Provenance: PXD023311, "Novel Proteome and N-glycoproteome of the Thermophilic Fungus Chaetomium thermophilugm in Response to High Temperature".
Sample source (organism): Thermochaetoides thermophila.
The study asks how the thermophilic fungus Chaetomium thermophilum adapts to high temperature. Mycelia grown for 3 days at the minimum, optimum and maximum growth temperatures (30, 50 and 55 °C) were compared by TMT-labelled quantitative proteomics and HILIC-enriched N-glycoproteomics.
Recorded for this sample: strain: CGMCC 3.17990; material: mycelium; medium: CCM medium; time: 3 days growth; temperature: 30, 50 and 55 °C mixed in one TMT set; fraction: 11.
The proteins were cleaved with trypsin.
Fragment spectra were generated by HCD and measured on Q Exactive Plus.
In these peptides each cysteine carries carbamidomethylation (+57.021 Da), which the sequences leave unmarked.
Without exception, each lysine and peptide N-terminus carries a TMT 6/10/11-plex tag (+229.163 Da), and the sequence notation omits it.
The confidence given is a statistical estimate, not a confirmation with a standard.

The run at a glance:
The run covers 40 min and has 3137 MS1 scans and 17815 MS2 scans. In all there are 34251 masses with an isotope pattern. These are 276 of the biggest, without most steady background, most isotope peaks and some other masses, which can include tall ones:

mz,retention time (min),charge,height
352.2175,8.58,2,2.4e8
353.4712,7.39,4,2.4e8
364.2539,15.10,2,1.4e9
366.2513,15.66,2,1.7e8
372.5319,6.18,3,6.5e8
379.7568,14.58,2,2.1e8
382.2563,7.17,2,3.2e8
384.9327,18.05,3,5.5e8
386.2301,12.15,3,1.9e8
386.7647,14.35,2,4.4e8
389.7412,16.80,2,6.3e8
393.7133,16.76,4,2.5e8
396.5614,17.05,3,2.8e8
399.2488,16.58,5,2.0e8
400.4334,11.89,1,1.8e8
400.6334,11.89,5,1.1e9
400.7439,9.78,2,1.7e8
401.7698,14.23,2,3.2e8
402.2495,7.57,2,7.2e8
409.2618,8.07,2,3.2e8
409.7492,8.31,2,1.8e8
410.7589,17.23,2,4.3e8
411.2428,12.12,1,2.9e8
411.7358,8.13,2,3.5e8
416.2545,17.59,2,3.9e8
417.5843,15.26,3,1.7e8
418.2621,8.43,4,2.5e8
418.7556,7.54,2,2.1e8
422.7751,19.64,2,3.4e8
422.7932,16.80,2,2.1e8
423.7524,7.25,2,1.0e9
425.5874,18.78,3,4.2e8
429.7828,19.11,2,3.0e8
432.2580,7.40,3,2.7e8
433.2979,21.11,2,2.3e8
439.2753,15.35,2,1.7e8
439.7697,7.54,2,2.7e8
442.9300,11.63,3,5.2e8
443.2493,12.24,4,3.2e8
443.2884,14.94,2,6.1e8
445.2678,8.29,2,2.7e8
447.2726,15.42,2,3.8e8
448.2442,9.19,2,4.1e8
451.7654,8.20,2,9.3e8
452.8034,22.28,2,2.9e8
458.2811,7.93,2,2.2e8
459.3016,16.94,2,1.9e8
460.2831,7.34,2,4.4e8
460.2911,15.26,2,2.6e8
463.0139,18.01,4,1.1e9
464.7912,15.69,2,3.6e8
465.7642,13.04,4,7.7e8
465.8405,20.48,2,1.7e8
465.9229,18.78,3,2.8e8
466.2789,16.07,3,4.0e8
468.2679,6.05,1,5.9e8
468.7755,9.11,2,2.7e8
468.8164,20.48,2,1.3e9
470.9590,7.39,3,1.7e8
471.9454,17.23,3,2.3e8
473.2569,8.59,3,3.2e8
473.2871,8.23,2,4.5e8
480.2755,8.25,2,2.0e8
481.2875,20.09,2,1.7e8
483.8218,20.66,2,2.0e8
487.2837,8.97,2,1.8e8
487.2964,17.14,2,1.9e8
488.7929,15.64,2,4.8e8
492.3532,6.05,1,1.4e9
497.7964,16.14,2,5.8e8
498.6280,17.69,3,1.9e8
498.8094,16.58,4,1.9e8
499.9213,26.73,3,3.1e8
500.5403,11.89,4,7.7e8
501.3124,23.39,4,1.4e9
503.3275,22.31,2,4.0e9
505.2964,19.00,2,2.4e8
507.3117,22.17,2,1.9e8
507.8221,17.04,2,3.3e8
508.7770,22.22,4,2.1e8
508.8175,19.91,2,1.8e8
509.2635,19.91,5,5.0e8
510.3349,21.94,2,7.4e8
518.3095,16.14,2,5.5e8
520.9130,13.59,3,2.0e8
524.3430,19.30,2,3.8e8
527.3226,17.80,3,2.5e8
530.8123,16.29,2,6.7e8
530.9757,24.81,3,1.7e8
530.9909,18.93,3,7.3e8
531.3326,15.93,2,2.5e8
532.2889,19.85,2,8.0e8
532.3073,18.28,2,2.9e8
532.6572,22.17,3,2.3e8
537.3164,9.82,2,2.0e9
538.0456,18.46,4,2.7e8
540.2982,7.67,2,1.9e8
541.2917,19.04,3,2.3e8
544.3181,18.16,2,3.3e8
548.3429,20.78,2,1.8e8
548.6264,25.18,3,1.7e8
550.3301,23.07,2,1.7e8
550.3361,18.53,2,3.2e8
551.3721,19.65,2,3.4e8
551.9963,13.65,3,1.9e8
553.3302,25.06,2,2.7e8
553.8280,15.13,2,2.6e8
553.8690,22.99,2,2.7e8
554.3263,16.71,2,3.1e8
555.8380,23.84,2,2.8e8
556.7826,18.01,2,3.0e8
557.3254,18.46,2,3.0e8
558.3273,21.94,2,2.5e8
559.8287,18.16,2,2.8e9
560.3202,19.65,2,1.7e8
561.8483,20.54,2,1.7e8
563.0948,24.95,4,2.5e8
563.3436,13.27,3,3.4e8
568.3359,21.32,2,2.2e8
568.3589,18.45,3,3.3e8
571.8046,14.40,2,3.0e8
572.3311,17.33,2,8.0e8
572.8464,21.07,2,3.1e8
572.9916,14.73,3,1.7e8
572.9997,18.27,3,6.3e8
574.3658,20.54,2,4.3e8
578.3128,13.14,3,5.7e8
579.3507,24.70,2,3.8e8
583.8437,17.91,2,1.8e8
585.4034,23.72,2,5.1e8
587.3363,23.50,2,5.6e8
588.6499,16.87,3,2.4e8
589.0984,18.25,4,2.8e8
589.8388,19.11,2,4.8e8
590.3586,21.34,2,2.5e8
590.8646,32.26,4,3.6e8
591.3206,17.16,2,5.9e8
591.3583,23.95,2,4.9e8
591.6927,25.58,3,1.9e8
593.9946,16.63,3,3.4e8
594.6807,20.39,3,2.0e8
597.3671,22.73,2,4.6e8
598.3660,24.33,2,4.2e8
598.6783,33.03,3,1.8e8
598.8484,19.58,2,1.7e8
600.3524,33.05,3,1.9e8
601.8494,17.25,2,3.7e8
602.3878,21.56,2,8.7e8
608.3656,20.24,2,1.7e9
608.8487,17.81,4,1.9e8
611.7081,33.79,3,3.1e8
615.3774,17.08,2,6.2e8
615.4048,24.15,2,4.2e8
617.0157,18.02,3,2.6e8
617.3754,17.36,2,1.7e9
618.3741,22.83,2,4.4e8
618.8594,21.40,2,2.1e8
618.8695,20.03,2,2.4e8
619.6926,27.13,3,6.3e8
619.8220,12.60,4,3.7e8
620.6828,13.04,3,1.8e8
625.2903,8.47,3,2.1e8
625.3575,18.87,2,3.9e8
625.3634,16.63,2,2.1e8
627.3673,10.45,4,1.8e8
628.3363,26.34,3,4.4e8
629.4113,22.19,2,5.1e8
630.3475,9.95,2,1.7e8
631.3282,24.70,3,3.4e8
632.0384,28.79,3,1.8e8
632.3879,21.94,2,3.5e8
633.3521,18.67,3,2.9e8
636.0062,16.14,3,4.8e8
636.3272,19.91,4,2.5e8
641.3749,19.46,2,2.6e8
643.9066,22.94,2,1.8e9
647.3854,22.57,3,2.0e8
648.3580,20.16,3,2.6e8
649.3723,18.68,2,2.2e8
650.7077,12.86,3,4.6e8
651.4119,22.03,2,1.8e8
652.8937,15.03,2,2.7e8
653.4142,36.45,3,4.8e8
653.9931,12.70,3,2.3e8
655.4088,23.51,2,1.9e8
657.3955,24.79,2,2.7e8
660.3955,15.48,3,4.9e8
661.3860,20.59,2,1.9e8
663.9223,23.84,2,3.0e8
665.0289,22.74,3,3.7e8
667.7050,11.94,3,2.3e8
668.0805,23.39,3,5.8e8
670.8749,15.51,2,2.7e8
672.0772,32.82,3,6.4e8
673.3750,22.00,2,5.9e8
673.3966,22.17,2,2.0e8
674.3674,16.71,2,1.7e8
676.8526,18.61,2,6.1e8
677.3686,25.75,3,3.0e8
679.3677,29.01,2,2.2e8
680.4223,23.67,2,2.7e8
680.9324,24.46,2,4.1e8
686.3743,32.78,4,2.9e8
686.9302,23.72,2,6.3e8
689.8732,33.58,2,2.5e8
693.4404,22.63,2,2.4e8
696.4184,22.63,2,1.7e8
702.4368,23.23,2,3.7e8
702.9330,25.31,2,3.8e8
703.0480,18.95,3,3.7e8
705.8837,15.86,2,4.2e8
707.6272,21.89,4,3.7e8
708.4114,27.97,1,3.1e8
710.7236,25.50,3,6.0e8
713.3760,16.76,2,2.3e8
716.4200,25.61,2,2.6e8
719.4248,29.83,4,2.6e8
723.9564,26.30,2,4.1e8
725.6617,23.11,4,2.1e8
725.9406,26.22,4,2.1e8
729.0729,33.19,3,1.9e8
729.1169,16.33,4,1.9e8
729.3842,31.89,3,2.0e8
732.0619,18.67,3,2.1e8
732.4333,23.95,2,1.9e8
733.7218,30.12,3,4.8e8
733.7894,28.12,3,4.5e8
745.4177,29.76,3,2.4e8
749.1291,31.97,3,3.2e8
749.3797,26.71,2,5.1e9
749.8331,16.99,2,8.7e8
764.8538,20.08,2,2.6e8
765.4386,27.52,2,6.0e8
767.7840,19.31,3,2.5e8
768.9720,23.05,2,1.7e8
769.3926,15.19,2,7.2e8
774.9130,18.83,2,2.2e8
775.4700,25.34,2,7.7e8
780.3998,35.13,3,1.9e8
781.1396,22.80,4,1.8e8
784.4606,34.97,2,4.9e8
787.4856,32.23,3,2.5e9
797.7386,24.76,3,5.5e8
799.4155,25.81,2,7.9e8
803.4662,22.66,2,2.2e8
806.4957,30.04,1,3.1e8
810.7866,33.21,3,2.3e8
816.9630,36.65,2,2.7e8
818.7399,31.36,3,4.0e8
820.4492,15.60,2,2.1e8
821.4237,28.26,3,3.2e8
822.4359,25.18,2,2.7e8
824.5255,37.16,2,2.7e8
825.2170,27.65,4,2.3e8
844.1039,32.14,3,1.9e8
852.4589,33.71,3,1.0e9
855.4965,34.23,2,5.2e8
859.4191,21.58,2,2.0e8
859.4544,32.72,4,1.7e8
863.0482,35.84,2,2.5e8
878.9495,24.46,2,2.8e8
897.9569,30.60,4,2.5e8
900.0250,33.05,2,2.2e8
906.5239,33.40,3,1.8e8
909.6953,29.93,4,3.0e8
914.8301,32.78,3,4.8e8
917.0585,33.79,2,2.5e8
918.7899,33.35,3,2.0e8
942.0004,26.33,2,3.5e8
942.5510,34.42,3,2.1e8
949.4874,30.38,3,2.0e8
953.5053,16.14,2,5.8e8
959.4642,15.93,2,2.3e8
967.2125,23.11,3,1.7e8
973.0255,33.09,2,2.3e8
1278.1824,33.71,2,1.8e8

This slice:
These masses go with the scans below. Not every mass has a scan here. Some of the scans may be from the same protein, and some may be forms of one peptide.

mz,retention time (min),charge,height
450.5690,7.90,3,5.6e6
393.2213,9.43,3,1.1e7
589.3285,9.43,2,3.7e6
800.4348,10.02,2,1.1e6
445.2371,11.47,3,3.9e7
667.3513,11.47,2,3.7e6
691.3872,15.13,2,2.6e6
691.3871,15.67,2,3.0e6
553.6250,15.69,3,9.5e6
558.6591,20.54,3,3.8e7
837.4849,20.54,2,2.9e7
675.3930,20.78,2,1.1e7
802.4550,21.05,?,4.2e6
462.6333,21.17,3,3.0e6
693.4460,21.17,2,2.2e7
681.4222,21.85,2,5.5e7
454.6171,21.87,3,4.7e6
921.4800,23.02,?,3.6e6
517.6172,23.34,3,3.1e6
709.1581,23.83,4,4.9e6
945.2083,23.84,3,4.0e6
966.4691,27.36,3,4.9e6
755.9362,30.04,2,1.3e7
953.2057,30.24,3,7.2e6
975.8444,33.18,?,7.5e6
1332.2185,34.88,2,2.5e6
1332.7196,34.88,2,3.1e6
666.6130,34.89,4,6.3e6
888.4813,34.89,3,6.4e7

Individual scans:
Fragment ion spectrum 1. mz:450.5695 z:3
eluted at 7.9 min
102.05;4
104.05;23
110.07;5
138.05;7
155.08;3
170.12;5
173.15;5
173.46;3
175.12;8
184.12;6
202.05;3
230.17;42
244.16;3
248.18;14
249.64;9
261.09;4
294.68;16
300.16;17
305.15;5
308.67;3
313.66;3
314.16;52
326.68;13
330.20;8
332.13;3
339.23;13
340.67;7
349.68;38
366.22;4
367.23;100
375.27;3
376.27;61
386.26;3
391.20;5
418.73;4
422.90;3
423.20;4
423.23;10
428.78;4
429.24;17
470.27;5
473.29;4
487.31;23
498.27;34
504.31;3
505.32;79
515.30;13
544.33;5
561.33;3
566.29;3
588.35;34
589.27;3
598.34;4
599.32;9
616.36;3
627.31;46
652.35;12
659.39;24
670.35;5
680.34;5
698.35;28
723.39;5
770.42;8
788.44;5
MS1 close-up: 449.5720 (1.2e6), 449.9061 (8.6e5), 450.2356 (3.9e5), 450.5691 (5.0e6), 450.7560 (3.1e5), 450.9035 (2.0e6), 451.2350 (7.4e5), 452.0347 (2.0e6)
Peak assignments: 376.27: y1 +K; 505.32: y2 +E; 652.35: y3 +M(+15.99); 326.68: y3++; 723.39: y4 +A; 367.23: b1 +H; 184.12: b1++; 498.27: b2 +M; 249.64: b2++; 627.31: b3 +E; 314.16: b3++; 698.35: b4 +A; 349.68: b4++; 423.20: b5++ +M(+15.99); 487.31: y2-H2O; 244.16: y2-H2O++; 588.35: y3-CH4SO; 294.68: y3-CH4SO++; 659.39: y4-CH4SO; 788.44: y5-CH4SO; 305.15: b3-H2O++; 680.34: b4-H2O; 340.67: b4-H2O++; 339.23: a1; 470.27: a2; 599.32: a3; 670.35: a4; 429.24: p-CH4SO+++; 261.09: int. ME; 332.13: int. MEA; 102.05: E immonium; 104.05: M immonium; 110.07: H immonium; 230.17: intact tag
Candidate: HMEAM(+15.99)EK - 99%
From: Diphosphomevalonate decarboxylase (CTHT_0020910, G0S3G3, Chaetomium thermophilum)

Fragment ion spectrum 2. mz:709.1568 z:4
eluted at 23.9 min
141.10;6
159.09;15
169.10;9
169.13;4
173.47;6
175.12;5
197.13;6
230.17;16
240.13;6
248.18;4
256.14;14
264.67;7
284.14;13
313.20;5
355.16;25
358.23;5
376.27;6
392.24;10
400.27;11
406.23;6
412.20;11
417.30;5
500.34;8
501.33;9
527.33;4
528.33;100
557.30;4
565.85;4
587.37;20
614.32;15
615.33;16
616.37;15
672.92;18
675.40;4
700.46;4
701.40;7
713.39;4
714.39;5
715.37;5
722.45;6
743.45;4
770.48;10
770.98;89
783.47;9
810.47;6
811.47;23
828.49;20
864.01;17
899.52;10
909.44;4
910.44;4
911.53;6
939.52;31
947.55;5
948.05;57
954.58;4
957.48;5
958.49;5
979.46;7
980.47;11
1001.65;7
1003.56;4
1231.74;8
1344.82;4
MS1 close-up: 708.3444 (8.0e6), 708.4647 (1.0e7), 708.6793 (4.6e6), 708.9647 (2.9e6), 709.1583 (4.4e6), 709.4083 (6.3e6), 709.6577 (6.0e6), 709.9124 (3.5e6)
Peak assignments: 376.27: y1 +K; 587.37: y3 +PN; 1001.65: y5 +GK; 501.33: y5++; 565.85: y6++ +E; 1231.74: y7 +T; 616.37: y7++; 1344.82: y8 +I; 672.92: y8++; 722.45: y9++ +V; 770.98: y10++ +P; 828.49: y11++ +D; 864.01: y12++ +A; 899.52: y13++ +A; 948.05: y14++ +P; 400.27: b2 +GL; 528.33: b3 +Q; 811.47: b5 +PW; 939.52: b6 +Q; 1003.56: y15-NH3++; 500.34: a3; 783.47: a5; 911.53: a6; 141.10: int. PA-CO; 169.10: int. PA; 169.13: int. PV-CO; 197.13: int. PV; 240.13: int. PAA; 256.14: int. PW-CO; 284.14: int. PW; 355.16: int. PAAD; 412.20: int. QPW; 159.09: W immonium; 230.17: intact tag
Candidate: GLQPWQPAADPVITEGKPNK - 99%
From: Uncharacterized protein (CTHT_0034160, G0S647, Chaetomium thermophilum)
Probably co-isolated: NFEGGSSAWDQVGPGIDR (3+, m/z 707.68): 175.12: y1; 557.30: y5; 614.32: y6; 713.39: y7; 979.46: b8

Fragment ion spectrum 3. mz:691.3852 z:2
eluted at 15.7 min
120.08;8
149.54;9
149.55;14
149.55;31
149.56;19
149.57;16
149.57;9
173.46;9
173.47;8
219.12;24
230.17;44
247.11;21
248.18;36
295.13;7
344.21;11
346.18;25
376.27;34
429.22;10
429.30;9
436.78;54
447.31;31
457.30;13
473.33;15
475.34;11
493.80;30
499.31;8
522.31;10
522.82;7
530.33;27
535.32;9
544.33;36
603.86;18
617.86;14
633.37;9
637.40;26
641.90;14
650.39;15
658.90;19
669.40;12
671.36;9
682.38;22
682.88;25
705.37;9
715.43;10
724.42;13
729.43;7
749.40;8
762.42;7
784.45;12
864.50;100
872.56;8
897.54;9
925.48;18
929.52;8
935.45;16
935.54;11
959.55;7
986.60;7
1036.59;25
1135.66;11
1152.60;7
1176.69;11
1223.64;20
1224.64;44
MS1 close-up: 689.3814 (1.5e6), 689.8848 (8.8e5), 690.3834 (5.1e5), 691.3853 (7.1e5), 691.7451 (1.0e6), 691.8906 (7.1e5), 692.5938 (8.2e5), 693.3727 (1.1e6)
Peak assignments: 376.27: y1 +K; 447.31: y2 +A; 633.37: y4 +AN(+0.98); 762.42: y5 +E; 925.48: y6 +Y; 344.21: b1 +N; 457.30: b2 +I; 749.40: b4 +YE; 544.33: y3-H2O; 429.30: a2; 682.38: p-H2O++; 682.88: p-NH3++; 230.17: intact tag
Candidate: NIYEAN(+0.98)AK - 75%
From: Uncharacterized protein (CTHT_0034160, G0S647, Chaetomium thermophilum), if the peptide is right

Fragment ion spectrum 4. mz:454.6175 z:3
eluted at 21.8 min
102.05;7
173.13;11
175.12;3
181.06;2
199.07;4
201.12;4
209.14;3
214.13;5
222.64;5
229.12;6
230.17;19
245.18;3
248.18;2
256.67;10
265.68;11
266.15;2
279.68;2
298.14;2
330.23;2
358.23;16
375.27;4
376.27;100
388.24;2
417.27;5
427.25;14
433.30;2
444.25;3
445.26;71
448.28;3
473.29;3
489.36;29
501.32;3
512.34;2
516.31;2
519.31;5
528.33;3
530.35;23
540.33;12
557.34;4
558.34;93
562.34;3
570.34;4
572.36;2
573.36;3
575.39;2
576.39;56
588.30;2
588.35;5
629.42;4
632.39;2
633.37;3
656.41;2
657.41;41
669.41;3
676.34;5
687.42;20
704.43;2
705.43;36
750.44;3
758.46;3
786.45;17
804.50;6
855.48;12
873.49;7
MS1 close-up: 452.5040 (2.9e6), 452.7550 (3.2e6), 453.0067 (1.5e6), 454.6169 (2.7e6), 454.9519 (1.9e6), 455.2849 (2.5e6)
Peak assignments: 376.27: y1 +K; 489.36: y2 +L; 245.18: y2++; 576.39: y3 +S; 705.43: y4 +E; 804.50: y5 +V; 358.23: b1 +Q; 445.26: b2 +S; 558.34: b3 +I; 657.41: b4 +V; 786.45: b5 +E; 873.49: b6 +S; 687.42: y4-H2O; 427.25: b2-H2O; 540.33: b3-H2O; 855.48: b6-H2O; 330.23: a1; 417.27: a2; 530.35: a3; 629.42: a4; 758.46: a5; 173.13: int. SI-CO; 201.12: int. SI; 229.12: int. VE; 102.05: E immonium; 230.17: intact tag
Candidate: QSIVESLK - 99%
From: Diphosphomevalonate decarboxylase (CTHT_0020910, G0S3G3, Chaetomium thermophilum)

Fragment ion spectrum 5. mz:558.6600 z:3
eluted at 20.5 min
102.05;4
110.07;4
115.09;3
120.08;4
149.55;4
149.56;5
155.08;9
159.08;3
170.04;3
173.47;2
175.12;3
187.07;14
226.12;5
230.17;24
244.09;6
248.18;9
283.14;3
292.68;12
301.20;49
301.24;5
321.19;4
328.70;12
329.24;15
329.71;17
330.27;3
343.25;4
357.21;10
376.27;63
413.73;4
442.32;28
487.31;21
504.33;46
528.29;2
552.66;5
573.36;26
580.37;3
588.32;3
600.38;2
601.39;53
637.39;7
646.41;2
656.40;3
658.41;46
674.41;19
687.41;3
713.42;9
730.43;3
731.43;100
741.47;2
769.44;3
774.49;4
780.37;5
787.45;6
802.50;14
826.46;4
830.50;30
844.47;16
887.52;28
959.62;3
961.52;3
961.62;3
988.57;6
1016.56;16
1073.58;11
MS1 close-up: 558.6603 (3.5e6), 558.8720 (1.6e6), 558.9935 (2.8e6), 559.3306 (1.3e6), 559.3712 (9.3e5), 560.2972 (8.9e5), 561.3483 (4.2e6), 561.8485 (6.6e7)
Peak assignments: 376.27: y1 +K; 504.33: y2 +Q; 601.39: y3 +P; 301.20: y3++; 658.41: y4 +G; 329.71: y4++; 787.45: y5 +E; 844.47: y6 +G; 329.24: b1 +V; 442.32: b2 +I; 573.36: b3 +M; 674.41: b4 +T; 731.43: b5 +G; 830.50: b6 +V; 887.52: b7 +G; 1016.56: b8 +E; 1073.58: b9 +G; 487.31: y2-NH3; 292.68: y3-NH3++; 321.19: y4-NH3++; 769.44: y5-H2O; 826.46: y6-H2O; 413.73: y6-H2O++; 656.40: b4-H2O; 713.42: b5-H2O; 301.24: a1; 646.41: a4; 802.50: a6; 988.57: a8; 552.66: p-H2O+++; 155.08: int. GP; 159.08: int. TG; 187.07: int. GE; 226.12: int. PQ; 244.09: int. GEG; 283.14: int. GPQ; 102.05: E immonium; 230.17: intact tag
Candidate: VIMTGVGEGPQK - 99%
From: Diphosphomevalonate decarboxylase (CTHT_0020910, G0S3G3, Chaetomium thermophilum)

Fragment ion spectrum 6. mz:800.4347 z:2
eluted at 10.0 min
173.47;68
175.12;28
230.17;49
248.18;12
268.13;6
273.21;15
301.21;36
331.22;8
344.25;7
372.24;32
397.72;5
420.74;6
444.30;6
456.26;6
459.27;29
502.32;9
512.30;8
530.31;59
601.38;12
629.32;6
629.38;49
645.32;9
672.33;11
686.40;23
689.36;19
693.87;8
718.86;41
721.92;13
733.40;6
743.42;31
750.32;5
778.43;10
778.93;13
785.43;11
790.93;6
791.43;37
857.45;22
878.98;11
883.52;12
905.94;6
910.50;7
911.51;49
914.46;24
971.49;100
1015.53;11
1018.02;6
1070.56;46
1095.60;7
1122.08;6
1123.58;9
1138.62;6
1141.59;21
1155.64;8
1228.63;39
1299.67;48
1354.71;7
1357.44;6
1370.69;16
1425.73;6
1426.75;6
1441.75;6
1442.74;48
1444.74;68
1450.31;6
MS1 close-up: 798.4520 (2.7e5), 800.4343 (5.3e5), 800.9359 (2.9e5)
Peak assignments: 175.12: y1 +R; 689.36: y7; 857.45: y9 +PA; 914.46: y10 +G; 971.49: y11 +G; 1070.56: y12 +V; 1141.59: y13 +A; 1228.63: y14 +S; 1299.67: y15 +A; 301.21: b1 +A; 372.24: b2 +A; 459.27: b3 +S; 530.31: b4 +A; 629.38: b5 +V; 686.40: b6 +G; 743.42: b7 +G; 911.51: b9 +PA; 1095.60: b11 +PS; 1354.71: b14 +TAS; 672.33: y7-NH3; 1123.58: y13-H2O; 512.30: b4-H2O; 273.21: a1; 344.25: a2; 502.32: a4; 601.38: a5; 883.52: a9; 791.43: p-H2O++; 230.17: intact tag
Candidate: AASAVGGPAPSTASAR - 99%
From: Uncharacterized protein (CTHT_0039820, G0S8P0, Chaetomium thermophilum)

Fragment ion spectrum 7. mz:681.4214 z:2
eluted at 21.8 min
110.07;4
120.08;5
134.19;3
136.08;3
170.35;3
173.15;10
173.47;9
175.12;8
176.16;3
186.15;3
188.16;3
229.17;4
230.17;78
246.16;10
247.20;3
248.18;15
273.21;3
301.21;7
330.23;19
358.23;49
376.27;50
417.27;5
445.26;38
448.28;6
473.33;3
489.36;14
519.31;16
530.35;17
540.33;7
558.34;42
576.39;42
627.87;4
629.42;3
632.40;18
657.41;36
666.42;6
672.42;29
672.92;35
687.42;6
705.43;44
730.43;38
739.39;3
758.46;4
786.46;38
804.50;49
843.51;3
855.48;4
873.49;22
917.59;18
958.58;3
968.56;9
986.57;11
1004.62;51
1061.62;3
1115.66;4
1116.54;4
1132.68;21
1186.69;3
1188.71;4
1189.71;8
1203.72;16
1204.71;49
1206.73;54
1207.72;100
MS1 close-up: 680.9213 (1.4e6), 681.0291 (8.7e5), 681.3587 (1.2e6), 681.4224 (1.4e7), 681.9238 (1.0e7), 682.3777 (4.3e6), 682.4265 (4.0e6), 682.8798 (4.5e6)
Same neutral mass as scan 4, at another charge and at about the same time. The peaks in common include that scan's b4, b5, b6, y1, y2, y3, y4 and y5.
Peak assignments: 376.27: y1 +K; 489.36: y2 +L; 576.39: y3 +S; 705.43: y4 +E; 804.50: y5 +V; 917.59: y6 +I; 1004.62: y7 +S; 358.23: b1 +Q; 445.26: b2 +S; 558.34: b3 +I; 657.41: b4 +V; 786.46: b5 +E; 873.49: b6 +S; 986.57: b7 +L; 687.42: y4-H2O; 540.33: b3-H2O; 855.48: b6-H2O; 968.56: b7-H2O; 330.23: a1; 417.27: a2; 530.35: a3; 629.42: a4; 758.46: a5; 958.58: a7; 672.42: p-H2O++; 672.92: p-NH3++; 230.17: intact tag
Candidate: QSIVESLK - 99%
From: Diphosphomevalonate decarboxylase (CTHT_0020910, G0S3G3, Chaetomium thermophilum)
Probably co-isolated: AFAIPAGEK (2+, m/z 681.41): 448.28: b2; 519.31: b3; 632.40: b4; 730.43: y5; 843.51: y6; 1061.62: y8

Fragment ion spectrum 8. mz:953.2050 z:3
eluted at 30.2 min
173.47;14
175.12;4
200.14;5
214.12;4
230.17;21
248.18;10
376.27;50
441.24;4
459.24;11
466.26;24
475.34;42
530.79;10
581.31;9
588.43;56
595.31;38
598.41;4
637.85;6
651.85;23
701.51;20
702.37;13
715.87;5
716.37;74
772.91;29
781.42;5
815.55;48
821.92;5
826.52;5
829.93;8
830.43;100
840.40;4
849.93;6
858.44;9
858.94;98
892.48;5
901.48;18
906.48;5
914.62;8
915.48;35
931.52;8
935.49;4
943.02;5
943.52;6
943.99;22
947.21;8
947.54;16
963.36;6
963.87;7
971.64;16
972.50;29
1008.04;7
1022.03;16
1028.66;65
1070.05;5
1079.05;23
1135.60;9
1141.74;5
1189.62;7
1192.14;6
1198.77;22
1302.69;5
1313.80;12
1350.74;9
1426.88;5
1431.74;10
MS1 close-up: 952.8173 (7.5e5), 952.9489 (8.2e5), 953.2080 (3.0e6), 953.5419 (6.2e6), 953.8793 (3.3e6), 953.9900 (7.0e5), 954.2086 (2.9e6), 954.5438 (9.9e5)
Peak assignments: 376.27: y1 +K; 475.34: y2 +V; 588.43: y3 +L; 701.51: y4 +I; 815.55: y5 +N; 914.62: y6 +V; 971.64: y7 +G; 1028.66: y8 +G; 1141.74: y9 +I; 1198.77: y10 +G; 1313.80: y11 +D; 1426.88: y12 +L; 459.24: b2 +ND; 931.52: b4 +KD; 466.26: b4++; 530.79: b5++ +E; 1189.62: b6 +E; 595.31: b6++; 1302.69: b7 +I; 651.85: b7++; 1431.74: b8 +E; 716.37: b8++; 772.91: b9++ +L; 830.43: b10++ +D; 858.94: b11++ +G; 915.48: b12++ +I; 943.99: b13++ +G; 972.50: b14++ +G; 1022.03: b15++ +V; 1079.05: b16++ +N; 1135.60: b17++ +I; 1192.14: b18++ +L; 821.92: b10-NH3++; 849.93: b11-H2O++; 906.48: b12-H2O++; 1070.05: b16-H2O++; 947.21: p-H2O+++; 947.54: p-NH3+++; 214.12: int. VN; 230.17: intact tag
Candidate: NDKDEEIELDGIGGVNILVK - 99%
From: Uncharacterized protein (CTHT_0063550, G0SEF4, Chaetomium thermophilum)

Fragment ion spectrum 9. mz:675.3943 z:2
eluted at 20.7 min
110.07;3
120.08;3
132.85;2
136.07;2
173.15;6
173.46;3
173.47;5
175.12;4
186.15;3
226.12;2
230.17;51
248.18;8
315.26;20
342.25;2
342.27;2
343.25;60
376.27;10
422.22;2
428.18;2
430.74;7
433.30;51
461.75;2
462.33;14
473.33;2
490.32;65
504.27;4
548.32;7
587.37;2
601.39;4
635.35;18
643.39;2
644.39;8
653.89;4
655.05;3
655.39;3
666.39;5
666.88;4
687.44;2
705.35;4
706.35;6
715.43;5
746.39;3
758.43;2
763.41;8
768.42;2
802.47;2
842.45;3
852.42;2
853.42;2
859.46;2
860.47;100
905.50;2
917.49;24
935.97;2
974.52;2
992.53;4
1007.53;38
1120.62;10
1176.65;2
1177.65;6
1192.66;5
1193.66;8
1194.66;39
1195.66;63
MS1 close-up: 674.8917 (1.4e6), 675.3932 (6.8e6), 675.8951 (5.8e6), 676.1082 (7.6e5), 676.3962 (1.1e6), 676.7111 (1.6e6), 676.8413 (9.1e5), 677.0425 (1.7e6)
Peak assignments: 376.27: y1 +K; 433.30: y2 +G; 548.32: y3 +D; 635.35: y4 +S; 763.41: y5 +Q; 860.47: y6 +P; 430.74: y6++; 1007.53: y7 +F; 504.27: y7++; 343.25: b1 +L; 490.32: b2 +F; 587.37: b3 +P; 715.43: b4 +Q; 802.47: b5 +S; 917.49: b6 +D; 974.52: b7 +G; 746.39: y5-NH3; 842.45: y6-H2O; 422.22: y6-NH3++; 315.26: a1; 462.33: a2; 687.44: a4; 666.39: p-H2O++; 666.88: p-NH3++; 226.12: int. PQ; 428.18: int. PQSD; 120.08: F immonium; 230.17: intact tag
Candidate: LFPQSDGK - 99%
From: Reverse transcriptase domain-containing protein (CTHT_0008870, G0S062, Chaetomium thermophilum)

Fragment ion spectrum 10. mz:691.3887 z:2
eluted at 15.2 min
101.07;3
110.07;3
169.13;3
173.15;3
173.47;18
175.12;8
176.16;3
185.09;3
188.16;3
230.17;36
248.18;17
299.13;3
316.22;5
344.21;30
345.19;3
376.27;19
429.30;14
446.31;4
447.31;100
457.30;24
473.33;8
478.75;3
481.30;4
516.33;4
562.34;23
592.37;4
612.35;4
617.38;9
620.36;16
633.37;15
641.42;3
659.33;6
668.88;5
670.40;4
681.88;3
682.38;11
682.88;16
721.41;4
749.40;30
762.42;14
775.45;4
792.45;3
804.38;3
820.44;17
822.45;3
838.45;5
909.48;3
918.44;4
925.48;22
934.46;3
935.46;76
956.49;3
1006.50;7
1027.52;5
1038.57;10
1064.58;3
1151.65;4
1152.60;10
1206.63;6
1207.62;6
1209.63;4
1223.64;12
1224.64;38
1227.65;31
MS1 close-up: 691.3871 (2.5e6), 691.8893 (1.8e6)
Peak assignments: 376.27: y1 +K; 447.31: y2 +A; 562.34: y3 +N(+0.98); 633.37: y4 +A; 762.42: y5 +E; 925.48: y6 +Y; 1038.57: y7 +I; 344.21: b1 +N; 457.30: b2 +I; 620.36: b3 +Y; 749.40: b4 +E; 820.44: b5 +A; 935.46: b6 +N(+0.98); 1006.50: b7 +A; 918.44: b6-NH3; 316.22: a1; 429.30: a2; 592.37: a3; 721.41: a4; 682.38: p-H2O++; 682.88: p-NH3++; 230.17: intact tag
Candidate: NIYEAN(+0.98)AK - 99%
From: Uncharacterized protein (CTHT_0034160, G0S647, Chaetomium thermophilum)

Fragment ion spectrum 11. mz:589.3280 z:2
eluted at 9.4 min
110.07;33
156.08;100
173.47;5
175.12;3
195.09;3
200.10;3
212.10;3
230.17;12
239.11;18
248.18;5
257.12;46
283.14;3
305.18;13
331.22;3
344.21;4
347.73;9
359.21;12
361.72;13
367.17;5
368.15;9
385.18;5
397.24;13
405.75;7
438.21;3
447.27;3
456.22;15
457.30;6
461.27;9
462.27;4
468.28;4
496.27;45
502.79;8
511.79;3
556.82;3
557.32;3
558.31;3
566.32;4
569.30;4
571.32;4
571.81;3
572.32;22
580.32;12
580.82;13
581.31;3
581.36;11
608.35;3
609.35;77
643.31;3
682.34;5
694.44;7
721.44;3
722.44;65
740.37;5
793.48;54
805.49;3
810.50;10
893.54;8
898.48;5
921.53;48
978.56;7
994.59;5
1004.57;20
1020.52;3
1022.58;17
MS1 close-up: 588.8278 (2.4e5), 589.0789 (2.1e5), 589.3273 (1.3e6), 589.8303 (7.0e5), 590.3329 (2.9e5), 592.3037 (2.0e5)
Peak assignments: 156.08: y1 +H; 257.12: y2 +T; 385.18: y3 +Q; 456.22: y4 +A; 569.30: y5 +I; 359.21: b1 +E; 496.27: b2 +H; 609.35: b3 +L; 722.44: b4 +I; 361.72: b4++; 793.48: b5 +A; 397.24: b5++; 921.53: b6 +Q; 461.27: b6++; 1022.58: b7 +T; 511.79: b7++; 239.11: y2-H2O; 367.17: y3-H2O; 368.15: y3-NH3; 438.21: y4-H2O; 1004.57: b7-H2O; 502.79: b7-H2O++; 331.22: a1; 468.28: a2; 581.36: a3; 694.44: a4; 893.54: a6; 994.59: a7; 580.32: p-H2O++; 580.82: p-NH3++; 200.10: int. AQ; 110.07: H immonium; 230.17: intact tag
Candidate: EHLIAQTH - 99%
From: Uncharacterized protein (CTHT_0034160, G0S647, Chaetomium thermophilum)

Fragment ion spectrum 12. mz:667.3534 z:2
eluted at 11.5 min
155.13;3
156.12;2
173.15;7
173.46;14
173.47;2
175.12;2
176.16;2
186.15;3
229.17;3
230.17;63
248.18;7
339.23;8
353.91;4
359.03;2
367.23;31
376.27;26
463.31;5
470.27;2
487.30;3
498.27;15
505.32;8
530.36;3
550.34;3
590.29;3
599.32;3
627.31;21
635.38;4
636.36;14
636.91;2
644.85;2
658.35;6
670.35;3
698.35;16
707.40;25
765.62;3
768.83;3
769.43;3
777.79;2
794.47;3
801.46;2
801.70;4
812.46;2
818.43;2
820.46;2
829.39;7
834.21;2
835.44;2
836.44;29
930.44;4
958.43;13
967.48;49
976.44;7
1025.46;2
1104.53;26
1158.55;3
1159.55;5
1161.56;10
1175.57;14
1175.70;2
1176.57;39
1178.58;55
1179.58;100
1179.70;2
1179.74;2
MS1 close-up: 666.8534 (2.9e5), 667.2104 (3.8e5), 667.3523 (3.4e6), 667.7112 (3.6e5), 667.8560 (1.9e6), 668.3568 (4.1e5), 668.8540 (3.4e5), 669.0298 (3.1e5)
Compared with scan 1, the neutral mass is about 15.99 Da lighter. Recurring here: that scan's b1, b2, b3, b4, y1 and y2. Moved by the same mass: that scan's y3 to 636.36, y4 to 707.40.
Peak assignments: 376.27: y1 +K; 505.32: y2 +E; 636.36: y3 +M; 707.40: y4 +A; 836.44: y5 +E; 967.48: y6 +M; 367.23: b1 +H; 498.27: b2 +M; 627.31: b3 +E; 698.35: b4 +A; 829.39: b5 +M; 958.43: b6 +E; 487.30: y2-H2O; 818.43: y5-H2O; 339.23: a1; 470.27: a2; 599.32: a3; 670.35: a4; 930.44: a6; 658.35: p-H2O++; 230.17: intact tag
Candidate: HMEAMEK - 99%
From: Diphosphomevalonate decarboxylase (CTHT_0020910, G0S3G3, Chaetomium thermophilum)

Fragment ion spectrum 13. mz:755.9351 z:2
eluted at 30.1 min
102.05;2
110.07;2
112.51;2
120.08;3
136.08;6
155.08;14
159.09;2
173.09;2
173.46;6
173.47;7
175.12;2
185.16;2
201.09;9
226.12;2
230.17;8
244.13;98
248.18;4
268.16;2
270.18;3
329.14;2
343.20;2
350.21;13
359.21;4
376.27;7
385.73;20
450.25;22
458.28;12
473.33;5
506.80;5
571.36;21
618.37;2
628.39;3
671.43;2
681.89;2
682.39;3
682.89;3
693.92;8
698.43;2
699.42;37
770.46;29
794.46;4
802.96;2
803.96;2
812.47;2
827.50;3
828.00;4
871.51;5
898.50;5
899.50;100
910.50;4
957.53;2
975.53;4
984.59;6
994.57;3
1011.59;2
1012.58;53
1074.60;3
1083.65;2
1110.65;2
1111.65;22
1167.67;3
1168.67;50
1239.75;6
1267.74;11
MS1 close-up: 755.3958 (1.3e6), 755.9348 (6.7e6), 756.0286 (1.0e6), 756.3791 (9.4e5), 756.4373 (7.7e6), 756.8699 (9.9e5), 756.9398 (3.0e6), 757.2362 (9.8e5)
Peak assignments: 244.13: y3 +PGA; 343.20: y4 +V; 359.21: b1 +E; 458.28: b2 +V; 571.36: b3 +I; 699.42: b4 +Q; 770.46: b5 +A; 899.50: b6 +E; 1012.58: b7 +L; 1111.65: b8 +V; 1168.67: b9 +G; 1267.74: b10 +V; 226.12: y3-H2O; 994.57: b7-H2O; 671.43: a4; 871.51: a6; 984.59: a7; 1083.65: a8; 1239.75: a10; 155.08: int. PG; 173.09: int. AE-CO; 201.09: int. AE; 270.18: int. LVG; 329.14: int. QAE; 102.05: E immonium; 230.17: intact tag
Candidate: EVIQAELVGVPGA - 99%
From: N-terminal acetyltransferase-like protein (CTHT_0031530, G0S4M4, Chaetomium thermophilum)

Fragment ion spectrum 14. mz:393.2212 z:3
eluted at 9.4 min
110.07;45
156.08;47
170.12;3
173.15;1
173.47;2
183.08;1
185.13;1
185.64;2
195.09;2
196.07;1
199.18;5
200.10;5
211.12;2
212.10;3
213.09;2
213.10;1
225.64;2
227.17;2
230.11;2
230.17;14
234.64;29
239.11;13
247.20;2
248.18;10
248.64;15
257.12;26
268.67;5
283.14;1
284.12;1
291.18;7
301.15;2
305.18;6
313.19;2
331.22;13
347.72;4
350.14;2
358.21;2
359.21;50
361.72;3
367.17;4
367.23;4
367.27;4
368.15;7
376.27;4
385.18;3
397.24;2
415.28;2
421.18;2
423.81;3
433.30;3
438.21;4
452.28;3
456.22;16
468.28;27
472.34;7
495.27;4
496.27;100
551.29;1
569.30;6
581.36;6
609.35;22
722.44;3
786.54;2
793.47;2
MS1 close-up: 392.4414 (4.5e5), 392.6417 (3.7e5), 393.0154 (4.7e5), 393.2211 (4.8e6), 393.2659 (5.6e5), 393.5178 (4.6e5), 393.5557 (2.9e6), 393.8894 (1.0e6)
The same neutral mass as scan 11, in a different charge state and at about the same time. The peaks in common include that scan's b4++, b5, b5++, y1, y2, y3, y4 and y5.
Peak assignments: 156.08: y1 +H; 257.12: y2 +T; 385.18: y3 +Q; 456.22: y4 +A; 569.30: y5 +I; 359.21: b1 +E; 496.27: b2 +H; 248.64: b2++; 609.35: b3 +L; 305.18: b3++; 722.44: b4 +I; 361.72: b4++; 793.47: b5 +A; 397.24: b5++; 239.11: y2-H2O; 367.17: y3-H2O; 368.15: y3-NH3; 438.21: y4-H2O; 551.29: y5-H2O; 331.22: a1; 468.28: a2; 581.36: a3; 185.13: int. IA; 199.18: int. LI-CO; 200.10: int. AQ; 212.10: int. QT-H2O; 227.17: int. LI; 230.11: int. QT; 283.14: int. AQT-H2O; 301.15: int. AQT; 313.19: int. IAQ; 110.07: H immonium; 230.17: intact tag
Candidate: EHLIAQTH - 99%
From: Uncharacterized protein (CTHT_0034160, G0S647, Chaetomium thermophilum)

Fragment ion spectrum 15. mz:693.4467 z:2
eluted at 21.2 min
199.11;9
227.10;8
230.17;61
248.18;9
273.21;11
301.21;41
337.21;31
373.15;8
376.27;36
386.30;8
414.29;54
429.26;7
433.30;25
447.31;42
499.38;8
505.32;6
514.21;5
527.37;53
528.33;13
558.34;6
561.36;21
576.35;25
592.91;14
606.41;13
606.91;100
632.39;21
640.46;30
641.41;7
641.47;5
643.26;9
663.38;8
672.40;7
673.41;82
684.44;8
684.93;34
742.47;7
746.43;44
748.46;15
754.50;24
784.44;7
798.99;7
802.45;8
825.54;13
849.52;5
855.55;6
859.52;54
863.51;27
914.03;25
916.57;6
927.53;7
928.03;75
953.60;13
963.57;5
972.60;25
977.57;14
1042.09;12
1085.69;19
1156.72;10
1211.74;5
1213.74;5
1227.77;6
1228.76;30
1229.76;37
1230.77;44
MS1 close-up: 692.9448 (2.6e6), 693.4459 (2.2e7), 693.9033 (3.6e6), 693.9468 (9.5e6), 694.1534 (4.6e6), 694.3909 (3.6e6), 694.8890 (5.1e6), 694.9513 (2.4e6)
Peak assignments: 376.27: y1 +K; 433.30: y2 +G; 561.36: y3 +Q; 632.39: y4 +A; 746.43: y5 +N; 859.52: y6 +L; 972.60: y7 +I; 1085.69: y8 +L; 301.21: b1 +A; 414.29: b2 +L; 527.37: b3 +I; 640.46: b4 +L; 754.50: b5 +N; 825.54: b6 +A; 953.60: b7 +Q; 273.21: a1; 386.30: a2; 499.38: a3; 684.44: p-H2O++; 684.93: p-NH3++; 230.17: intact tag
Candidate: ALILNAQGK - 99%
From: N-terminal acetyltransferase-like protein (CTHT_0031530, G0S4M4, Chaetomium thermophilum)

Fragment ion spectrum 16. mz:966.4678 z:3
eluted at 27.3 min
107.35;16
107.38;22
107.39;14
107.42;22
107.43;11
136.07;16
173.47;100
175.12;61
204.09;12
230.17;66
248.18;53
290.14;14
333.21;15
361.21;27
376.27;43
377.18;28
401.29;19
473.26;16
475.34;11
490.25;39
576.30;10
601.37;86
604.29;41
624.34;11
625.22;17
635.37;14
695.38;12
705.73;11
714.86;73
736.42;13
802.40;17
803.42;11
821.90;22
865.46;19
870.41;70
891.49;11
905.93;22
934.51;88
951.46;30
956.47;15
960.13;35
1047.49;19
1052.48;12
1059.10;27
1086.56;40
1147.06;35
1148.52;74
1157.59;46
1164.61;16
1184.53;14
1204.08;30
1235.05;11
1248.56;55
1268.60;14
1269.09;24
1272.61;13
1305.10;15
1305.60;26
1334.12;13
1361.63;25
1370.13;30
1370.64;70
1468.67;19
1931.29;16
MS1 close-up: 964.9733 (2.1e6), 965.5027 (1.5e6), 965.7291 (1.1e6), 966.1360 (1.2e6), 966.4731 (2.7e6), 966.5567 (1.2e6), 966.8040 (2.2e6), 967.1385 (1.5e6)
Peak assignments: 175.12: y1 +R; 401.29: y3 +IL; 601.37: y5 +AE; 803.42: y7 +SD; 1086.56: y9 +PW; 1157.59: y10 +A; 1272.61: y11 +D; 714.86: y12++ +R; 1147.06: y20++; 1204.08: y21++ +N; 1268.60: y22++ +E; 361.21: b1 +M; 490.25: b2 +E; 604.29: b3 +N; 802.40: b5 +PT; 1052.48: b7 +YS; 1468.67: b11; 870.41: b13++ +RD; 905.93: b14++ +A; 1047.49: b16++ +PW; 1148.52: b18++ +SD; 1248.56: b20++ +AE; 1305.10: b21++ +I; 1361.63: b22++ +L; 333.21: a1; 576.30: a3; 960.13: p-H2O+++; 136.07: Y immonium; 230.17: intact tag; 1305.60: b21++ iso1
Candidate: MENPTYSSTLDRDAPWSDAEILR as its M+1 isotope - 99%
From: Uncharacterized protein (CTHT_0034160, G0S647, Chaetomium thermophilum)

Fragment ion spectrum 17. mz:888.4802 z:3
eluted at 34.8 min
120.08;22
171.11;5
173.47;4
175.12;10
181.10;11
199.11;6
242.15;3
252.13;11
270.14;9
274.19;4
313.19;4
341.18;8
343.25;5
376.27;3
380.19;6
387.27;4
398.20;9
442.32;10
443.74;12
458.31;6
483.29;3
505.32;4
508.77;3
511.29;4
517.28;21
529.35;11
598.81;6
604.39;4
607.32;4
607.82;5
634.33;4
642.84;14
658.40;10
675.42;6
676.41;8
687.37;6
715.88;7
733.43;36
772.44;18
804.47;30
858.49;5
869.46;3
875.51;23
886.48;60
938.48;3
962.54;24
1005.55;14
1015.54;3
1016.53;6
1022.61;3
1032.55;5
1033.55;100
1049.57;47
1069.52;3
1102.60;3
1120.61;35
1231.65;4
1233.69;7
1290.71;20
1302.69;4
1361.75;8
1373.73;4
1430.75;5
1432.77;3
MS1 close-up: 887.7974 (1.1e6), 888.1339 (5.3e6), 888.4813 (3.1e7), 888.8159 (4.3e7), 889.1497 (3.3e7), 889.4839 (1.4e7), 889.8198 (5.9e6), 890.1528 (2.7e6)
Peak assignments: 175.12: y1 +R; 274.19: y2 +V; 387.27: y3 +L; 458.31: y4 +A; 676.41: y6 +FA; 733.43: y7 +G; 804.47: y8 +A; 875.51: y9 +A; 962.54: y10 +S; 1049.57: y11 +S; 1120.61: y12 +A; 1233.69: y13 +L; 1290.71: y14 +G; 1361.75: y15 +A; 343.25: b1 +I; 442.32: b2 +V; 529.35: b3 +S; 658.40: b4 +E; 772.44: b5 +N; 886.48: b6 +N; 1033.55: b7 +F; 1231.65: b9 +PT; 1302.69: b10 +A; 1373.73: b11 +A; 1430.75: b12 +G; 858.49: y9-NH3; 1032.55: y11-NH3; 1102.60: y12-H2O; 869.46: b6-NH3; 1015.54: b7-H2O; 1016.53: b7-NH3; 1005.55: a7; 171.11: int. GL; 181.10: int. PT-H2O; 199.11: int. PT; 242.15: int. AGL; 252.13: int. PTA-H2O; 270.14: int. PTA; 313.19: int. AAGL; 341.18: int. PTAA; 398.20: int. PTAAG; 511.29: int. PTAAGL; 120.08: F immonium
Candidate: IVSENNFPTAAGLASSAAGFAALVR - 99%
From: Diphosphomevalonate decarboxylase (CTHT_0020910, G0S3G3, Chaetomium thermophilum)

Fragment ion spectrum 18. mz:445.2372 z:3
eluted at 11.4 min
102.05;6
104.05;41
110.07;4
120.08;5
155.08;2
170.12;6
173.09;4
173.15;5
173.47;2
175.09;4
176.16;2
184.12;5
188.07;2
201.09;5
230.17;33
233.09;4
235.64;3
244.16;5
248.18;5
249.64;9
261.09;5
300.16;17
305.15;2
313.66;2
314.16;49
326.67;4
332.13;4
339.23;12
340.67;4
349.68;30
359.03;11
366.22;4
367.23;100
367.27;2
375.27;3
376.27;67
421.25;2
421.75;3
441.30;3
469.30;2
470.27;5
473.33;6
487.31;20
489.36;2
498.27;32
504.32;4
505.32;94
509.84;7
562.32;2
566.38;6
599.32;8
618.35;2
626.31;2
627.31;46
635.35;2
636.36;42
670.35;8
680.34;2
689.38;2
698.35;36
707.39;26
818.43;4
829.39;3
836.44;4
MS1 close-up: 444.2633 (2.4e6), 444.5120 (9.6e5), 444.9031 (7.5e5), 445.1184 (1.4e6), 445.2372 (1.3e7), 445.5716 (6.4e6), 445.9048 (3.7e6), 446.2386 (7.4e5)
Same neutral mass as scan 12, in a different charge state and at about the same time. Recurring here: that scan's b3, b4, b5, y1, y2, y3, y4 and y5.
Peak assignments: 376.27: y1 +K; 505.32: y2 +E; 636.36: y3 +M; 707.39: y4 +A; 836.44: y5 +E; 367.23: b1 +H; 184.12: b1++; 498.27: b2 +M; 249.64: b2++; 627.31: b3 +E; 314.16: b3++; 698.35: b4 +A; 349.68: b4++; 829.39: b5 +M; 487.31: y2-H2O; 244.16: y2-H2O++; 618.35: y3-H2O; 689.38: y4-H2O; 818.43: y5-H2O; 305.15: b3-H2O++; 680.34: b4-H2O; 340.67: b4-H2O++; 339.23: a1; 470.27: a2; 599.32: a3; 670.35: a4; 173.09: int. EA-CO; 201.09: int. EA; 233.09: int. ME-CO; 261.09: int. ME; 332.13: int. MEA; 102.05: E immonium; 104.05: M immonium; 110.07: H immonium; 230.17: intact tag
Candidate: HMEAMEK - 99%
From: Diphosphomevalonate decarboxylase (CTHT_0020910, G0S3G3, Chaetomium thermophilum)

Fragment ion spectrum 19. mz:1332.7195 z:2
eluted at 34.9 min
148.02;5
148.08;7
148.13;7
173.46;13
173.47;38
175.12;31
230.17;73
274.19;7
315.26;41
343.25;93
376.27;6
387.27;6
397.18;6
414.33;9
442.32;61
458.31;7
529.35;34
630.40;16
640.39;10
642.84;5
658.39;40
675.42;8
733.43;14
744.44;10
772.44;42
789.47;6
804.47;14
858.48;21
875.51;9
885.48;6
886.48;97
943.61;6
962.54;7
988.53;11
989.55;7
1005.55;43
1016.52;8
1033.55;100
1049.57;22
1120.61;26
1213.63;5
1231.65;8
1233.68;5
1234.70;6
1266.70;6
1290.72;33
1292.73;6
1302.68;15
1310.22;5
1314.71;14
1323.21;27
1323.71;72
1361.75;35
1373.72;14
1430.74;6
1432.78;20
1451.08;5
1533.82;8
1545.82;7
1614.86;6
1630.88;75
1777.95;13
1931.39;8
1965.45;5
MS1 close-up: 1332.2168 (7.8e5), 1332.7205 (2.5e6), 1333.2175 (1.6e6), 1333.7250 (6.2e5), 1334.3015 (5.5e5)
Peak assignments: 175.12: y1 +R; 274.19: y2 +V; 387.27: y3 +L; 458.31: y4 +A; 733.43: y7 +GFA; 804.47: y8 +A; 875.51: y9 +A; 962.54: y10 +S; 1049.57: y11 +S; 1120.61: y12 +A; 1233.68: y13 +L; 1290.72: y14 +G; 1361.75: y15 +A; 1432.78: y16 +A; 1533.82: y17 +T; 1630.88: y18 +P; 1777.95: y19 +F; 343.25: b1 +I; 442.32: b2 +V; 529.35: b3 +S; 658.39: b4 +E; 772.44: b5 +N; 886.48: b6 +N; 1033.55: b7 +F; 1231.65: b9 +PT; 1302.68: b10 +A; 1373.72: b11 +A; 1430.74: b12 +G; 1614.86: b14 +LA; 858.48: y9-NH3; 640.39: b4-H2O; 1016.52: b7-NH3; 1213.63: b9-H2O; 315.26: a1; 414.33: a2; 630.40: a4; 744.44: a5; 1005.55: a7; 1323.21: p-H2O++; 1323.71: p-NH3++; 230.17: intact tag
Candidate: IVSENNFPTAAGLASSAAGFAALVR as its M+1 isotope - 99%
From: Diphosphomevalonate decarboxylase (CTHT_0020910, G0S3G3, Chaetomium thermophilum)

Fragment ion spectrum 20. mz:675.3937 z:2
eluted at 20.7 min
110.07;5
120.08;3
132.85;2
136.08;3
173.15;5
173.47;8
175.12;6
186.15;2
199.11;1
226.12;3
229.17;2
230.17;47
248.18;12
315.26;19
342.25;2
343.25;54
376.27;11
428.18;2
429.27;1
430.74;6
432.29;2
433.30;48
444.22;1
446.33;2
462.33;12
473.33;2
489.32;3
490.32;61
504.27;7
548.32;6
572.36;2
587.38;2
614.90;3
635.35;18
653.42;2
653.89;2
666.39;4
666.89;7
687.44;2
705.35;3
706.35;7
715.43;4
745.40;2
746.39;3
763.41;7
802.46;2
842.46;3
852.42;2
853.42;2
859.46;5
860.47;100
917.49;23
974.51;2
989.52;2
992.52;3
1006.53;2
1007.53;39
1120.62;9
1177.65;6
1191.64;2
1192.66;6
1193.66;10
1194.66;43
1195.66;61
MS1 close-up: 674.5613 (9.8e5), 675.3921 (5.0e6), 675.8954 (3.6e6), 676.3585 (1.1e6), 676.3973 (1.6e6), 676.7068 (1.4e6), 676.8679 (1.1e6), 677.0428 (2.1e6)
Same precursor as scan 9 and at about the same time. The peaks in common include scan 9's y2, y3, y4, y5, y6, y6++, y7 and y7++.
Peak assignments: 376.27: y1 +K; 433.30: y2 +G; 548.32: y3 +D; 635.35: y4 +S; 763.41: y5 +Q; 860.47: y6 +P; 430.74: y6++; 1007.53: y7 +F; 504.27: y7++; 343.25: b1 +L; 490.32: b2 +F; 587.38: b3 +P; 715.43: b4 +Q; 802.46: b5 +S; 917.49: b6 +D; 974.51: b7 +G; 745.40: y5-H2O; 746.39: y5-NH3; 842.46: y6-H2O; 989.52: y7-H2O; 315.26: a1; 462.33: a2; 687.44: a4; 666.39: p-H2O++; 666.89: p-NH3++; 226.12: int. PQ; 428.18: int. PQSD; 120.08: F immonium; 230.17: intact tag
Candidate: LFPQSDGK - 99%
From: Reverse transcriptase domain-containing protein (CTHT_0008870, G0S062, Chaetomium thermophilum)

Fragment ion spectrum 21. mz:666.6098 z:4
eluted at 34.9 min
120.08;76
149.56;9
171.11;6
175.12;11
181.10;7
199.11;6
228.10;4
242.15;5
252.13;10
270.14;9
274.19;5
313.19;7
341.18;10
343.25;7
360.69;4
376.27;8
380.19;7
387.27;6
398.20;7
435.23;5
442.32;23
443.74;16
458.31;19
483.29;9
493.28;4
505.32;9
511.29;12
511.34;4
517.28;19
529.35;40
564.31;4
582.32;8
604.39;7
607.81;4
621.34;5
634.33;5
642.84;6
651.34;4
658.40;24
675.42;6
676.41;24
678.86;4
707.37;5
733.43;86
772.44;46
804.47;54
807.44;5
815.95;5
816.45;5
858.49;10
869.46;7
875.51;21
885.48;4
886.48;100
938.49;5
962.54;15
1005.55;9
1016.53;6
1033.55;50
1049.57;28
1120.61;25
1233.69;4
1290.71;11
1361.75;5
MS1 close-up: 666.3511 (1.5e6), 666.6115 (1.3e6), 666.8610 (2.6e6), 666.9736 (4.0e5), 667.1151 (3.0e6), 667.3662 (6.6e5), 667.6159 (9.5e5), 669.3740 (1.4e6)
The same neutral mass as scan 17, in a different charge state and at about the same time. Recurring here: scan 17's y8, y9, y10, y11, y12, y13, y14 and y15.
Peak assignments: 175.12: y1 +R; 274.19: y2 +V; 387.27: y3 +L; 458.31: y4 +A; 676.41: y6 +FA; 733.43: y7 +G; 804.47: y8 +A; 875.51: y9 +A; 962.54: y10 +S; 1049.57: y11 +S; 1120.61: y12 +A; 1233.69: y13 +L; 1290.71: y14 +G; 1361.75: y15 +A; 815.95: y18++ +PTA; 343.25: b1 +I; 442.32: b2 +V; 658.40: b4 +SE; 772.44: b5 +N; 886.48: b6 +N; 1033.55: b7 +F; 858.49: y9-NH3; 511.34: b3-H2O; 869.46: b6-NH3; 1016.53: b7-NH3; 1005.55: a7; 171.11: int. GL; 181.10: int. PT-H2O; 199.11: int. PT; 242.15: int. AGL; 252.13: int. PTA-H2O; 270.14: int. PTA; 313.19: int. AAGL; 341.18: int. PTAA; 398.20: int. PTAAG; 511.29: int. PTAAGL; 120.08: F immonium; 816.45: y18++ iso1
Candidate: IVSENNFPTAAGLASSAAGFAALVR - 99%
From: Diphosphomevalonate decarboxylase (CTHT_0020910, G0S3G3, Chaetomium thermophilum)

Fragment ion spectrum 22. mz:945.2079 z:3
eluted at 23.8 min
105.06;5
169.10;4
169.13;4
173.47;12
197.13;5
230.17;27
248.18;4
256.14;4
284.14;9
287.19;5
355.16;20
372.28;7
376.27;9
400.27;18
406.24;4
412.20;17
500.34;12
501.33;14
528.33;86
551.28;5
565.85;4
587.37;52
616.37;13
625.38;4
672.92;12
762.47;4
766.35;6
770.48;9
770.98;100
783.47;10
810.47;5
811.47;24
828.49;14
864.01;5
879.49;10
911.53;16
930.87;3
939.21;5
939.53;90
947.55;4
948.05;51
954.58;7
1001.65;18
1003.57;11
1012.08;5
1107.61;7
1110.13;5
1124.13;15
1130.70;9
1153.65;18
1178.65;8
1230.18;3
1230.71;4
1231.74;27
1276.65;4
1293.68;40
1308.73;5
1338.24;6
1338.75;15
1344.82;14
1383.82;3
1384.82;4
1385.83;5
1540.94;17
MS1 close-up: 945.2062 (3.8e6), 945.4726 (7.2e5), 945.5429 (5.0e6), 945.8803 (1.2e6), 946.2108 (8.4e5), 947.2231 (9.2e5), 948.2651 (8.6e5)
The same neutral mass as scan 2, at another charge and at about the same time. Shared peaks include that scan's y7, y7++, y8, y8++, y10++, y11++, y12++ and y14++.
Peak assignments: 376.27: y1 +K; 587.37: y3 +PN; 1001.65: y5 +GK; 501.33: y5++; 1130.70: y6 +E; 565.85: y6++; 1231.74: y7 +T; 616.37: y7++; 1344.82: y8 +I; 672.92: y8++; 1540.94: y10 +PV; 770.98: y10++; 828.49: y11++ +D; 864.01: y12++ +A; 948.05: y14++ +PA; 1012.08: y15++ +Q; 1153.65: y17++ +PW; 287.19: b1 +G; 400.27: b2 +L; 528.33: b3 +Q; 625.38: b4 +P; 811.47: b5 +W; 939.53: b6 +Q; 1107.61: b8 +PA; 1178.65: b9 +A; 1293.68: b10 +D; 1124.13: b17++; 1003.57: y15-NH3++; 1276.65: b10-NH3; 372.28: a2; 500.34: a3; 783.47: a5; 911.53: a6; 939.21: p-H2O+++; 169.10: int. PA; 169.13: int. PV-CO; 197.13: int. PV; 256.14: int. PW-CO; 284.14: int. PW; 355.16: int. PAAD; 412.20: int. QPW; 551.28: int. PAADPV; 230.17: intact tag
Candidate: GLQPWQPAADPVITEGKPNK - 99%
From: Uncharacterized protein (CTHT_0034160, G0S647, Chaetomium thermophilum)

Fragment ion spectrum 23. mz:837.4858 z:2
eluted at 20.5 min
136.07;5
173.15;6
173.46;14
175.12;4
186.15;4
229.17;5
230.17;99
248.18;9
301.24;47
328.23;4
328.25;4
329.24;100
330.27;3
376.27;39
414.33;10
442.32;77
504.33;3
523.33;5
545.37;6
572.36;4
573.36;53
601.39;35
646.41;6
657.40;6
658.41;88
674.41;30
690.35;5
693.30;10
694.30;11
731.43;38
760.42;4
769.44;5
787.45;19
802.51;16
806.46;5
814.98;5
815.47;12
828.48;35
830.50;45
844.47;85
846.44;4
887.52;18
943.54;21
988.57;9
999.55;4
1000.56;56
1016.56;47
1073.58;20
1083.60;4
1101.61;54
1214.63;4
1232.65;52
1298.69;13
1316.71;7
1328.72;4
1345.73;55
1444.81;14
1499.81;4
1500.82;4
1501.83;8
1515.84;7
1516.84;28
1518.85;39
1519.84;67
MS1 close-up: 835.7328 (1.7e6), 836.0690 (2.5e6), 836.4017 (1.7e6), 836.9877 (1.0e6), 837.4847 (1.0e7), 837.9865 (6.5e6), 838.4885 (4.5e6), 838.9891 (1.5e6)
The same neutral mass as scan 5, in a different charge state and at about the same time. The peaks in common include that scan's b8, b9, y1, y2, y3, y4, y5 and y6.
Peak assignments: 376.27: y1 +K; 504.33: y2 +Q; 601.39: y3 +P; 658.41: y4 +G; 787.45: y5 +E; 844.47: y6 +G; 943.54: y7 +V; 1000.56: y8 +G; 1101.61: y9 +T; 1232.65: y10 +M; 1345.73: y11 +I; 329.24: b1 +V; 442.32: b2 +I; 573.36: b3 +M; 674.41: b4 +T; 731.43: b5 +G; 830.50: b6 +V; 887.52: b7 +G; 1016.56: b8 +E; 1073.58: b9 +G; 1298.69: b11 +PQ; 769.44: y5-H2O; 1083.60: y9-H2O; 1214.63: y10-H2O; 1328.72: y11-NH3; 301.24: a1; 414.33: a2; 545.37: a3; 646.41: a4; 802.51: a6; 988.57: a8; 828.48: p-H2O++; 230.17: intact tag
Candidate: VIMTGVGEGPQK - 99%
From: Diphosphomevalonate decarboxylase (CTHT_0020910, G0S3G3, Chaetomium thermophilum)

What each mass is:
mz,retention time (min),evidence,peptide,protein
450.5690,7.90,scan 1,HMEAM(+15.99)EK,Diphosphomevalonate decarboxylase (G0S3G3)
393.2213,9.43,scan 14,EHLIAQTH,Uncharacterized protein (G0S647)
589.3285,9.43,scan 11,EHLIAQTH,Uncharacterized protein (G0S647)
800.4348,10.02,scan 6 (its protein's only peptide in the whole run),AASAVGGPAPSTASAR,Uncharacterized protein (G0S8P0) (rests on one peptide)
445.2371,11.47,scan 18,HMEAMEK,Diphosphomevalonate decarboxylase (G0S3G3)
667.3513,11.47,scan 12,HMEAMEK,Diphosphomevalonate decarboxylase (G0S3G3)
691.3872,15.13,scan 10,NIYEAN(+0.98)AK,Uncharacterized protein (G0S647)
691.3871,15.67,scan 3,NIYEAN(+0.98)AK (uncertain),"Uncharacterized protein (G0S647), if the peptide is right"
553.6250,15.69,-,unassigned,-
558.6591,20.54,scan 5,VIMTGVGEGPQK,Diphosphomevalonate decarboxylase (G0S3G3)
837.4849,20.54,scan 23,VIMTGVGEGPQK,Diphosphomevalonate decarboxylase (G0S3G3)
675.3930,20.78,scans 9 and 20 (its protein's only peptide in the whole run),LFPQSDGK,Reverse transcriptase domain-containing protein (G0S062) (rests on one peptide)
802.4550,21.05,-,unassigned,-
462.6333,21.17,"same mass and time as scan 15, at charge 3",ALILNAQGK,N-terminal acetyltransferase-like protein (G0S4M4)
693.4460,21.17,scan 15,ALILNAQGK,N-terminal acetyltransferase-like protein (G0S4M4)
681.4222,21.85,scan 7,QSIVESLK,Diphosphomevalonate decarboxylase (G0S3G3)
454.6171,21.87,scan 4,QSIVESLK,Diphosphomevalonate decarboxylase (G0S3G3)
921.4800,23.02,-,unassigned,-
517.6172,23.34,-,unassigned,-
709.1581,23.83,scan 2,GLQPWQPAADPVITEGKPNK,Uncharacterized protein (G0S647)
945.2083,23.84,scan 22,GLQPWQPAADPVITEGKPNK,Uncharacterized protein (G0S647)
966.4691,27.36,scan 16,MENPTYSSTLDRDAPWSDAEILR as its M+1 isotope,Uncharacterized protein (G0S647)
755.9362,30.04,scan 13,EVIQAELVGVPGA,N-terminal acetyltransferase-like protein (G0S4M4)
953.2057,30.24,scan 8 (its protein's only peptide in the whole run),NDKDEEIELDGIGGVNILVK,Uncharacterized protein (G0SEF4) (rests on one peptide)
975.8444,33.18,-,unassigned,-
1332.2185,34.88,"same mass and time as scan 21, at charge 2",IVSENNFPTAAGLASSAAGFAALVR,Diphosphomevalonate decarboxylase (G0S3G3)
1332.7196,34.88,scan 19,IVSENNFPTAAGLASSAAGFAALVR as its M+1 isotope,Diphosphomevalonate decarboxylase (G0S3G3)
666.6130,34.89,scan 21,IVSENNFPTAAGLASSAAGFAALVR,Diphosphomevalonate decarboxylase (G0S3G3)
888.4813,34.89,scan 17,IVSENNFPTAAGLASSAAGFAALVR,Diphosphomevalonate decarboxylase (G0S3G3)

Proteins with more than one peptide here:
- Scans 1, 4, 5, 7, 12, 17, 18, 19, 21 and 23: 4 peptides of Diphosphomevalonate decarboxylase (CTHT_0020910, G0S3G3, Chaetomium thermophilum). These scans cover residues 110-134, 237-243, 340-347 and 368-379 of its 394 residues.
- Scans 2, 10, 11, 14, 16 and 22: 4 peptides of Uncharacterized protein (CTHT_0034160, G0S647, Chaetomium thermophilum). These scans cover residues 108-115, 233-252, 275-282 and 369-391 of its 686 residues. Scan 3 may belong here too.
- Scans 13 and 15: 2 peptides of N-terminal acetyltransferase-like protein (CTHT_0031530, G0S4M4, Chaetomium thermophilum). These scans cover residues 50-58 and 732-744 of its 744 residues.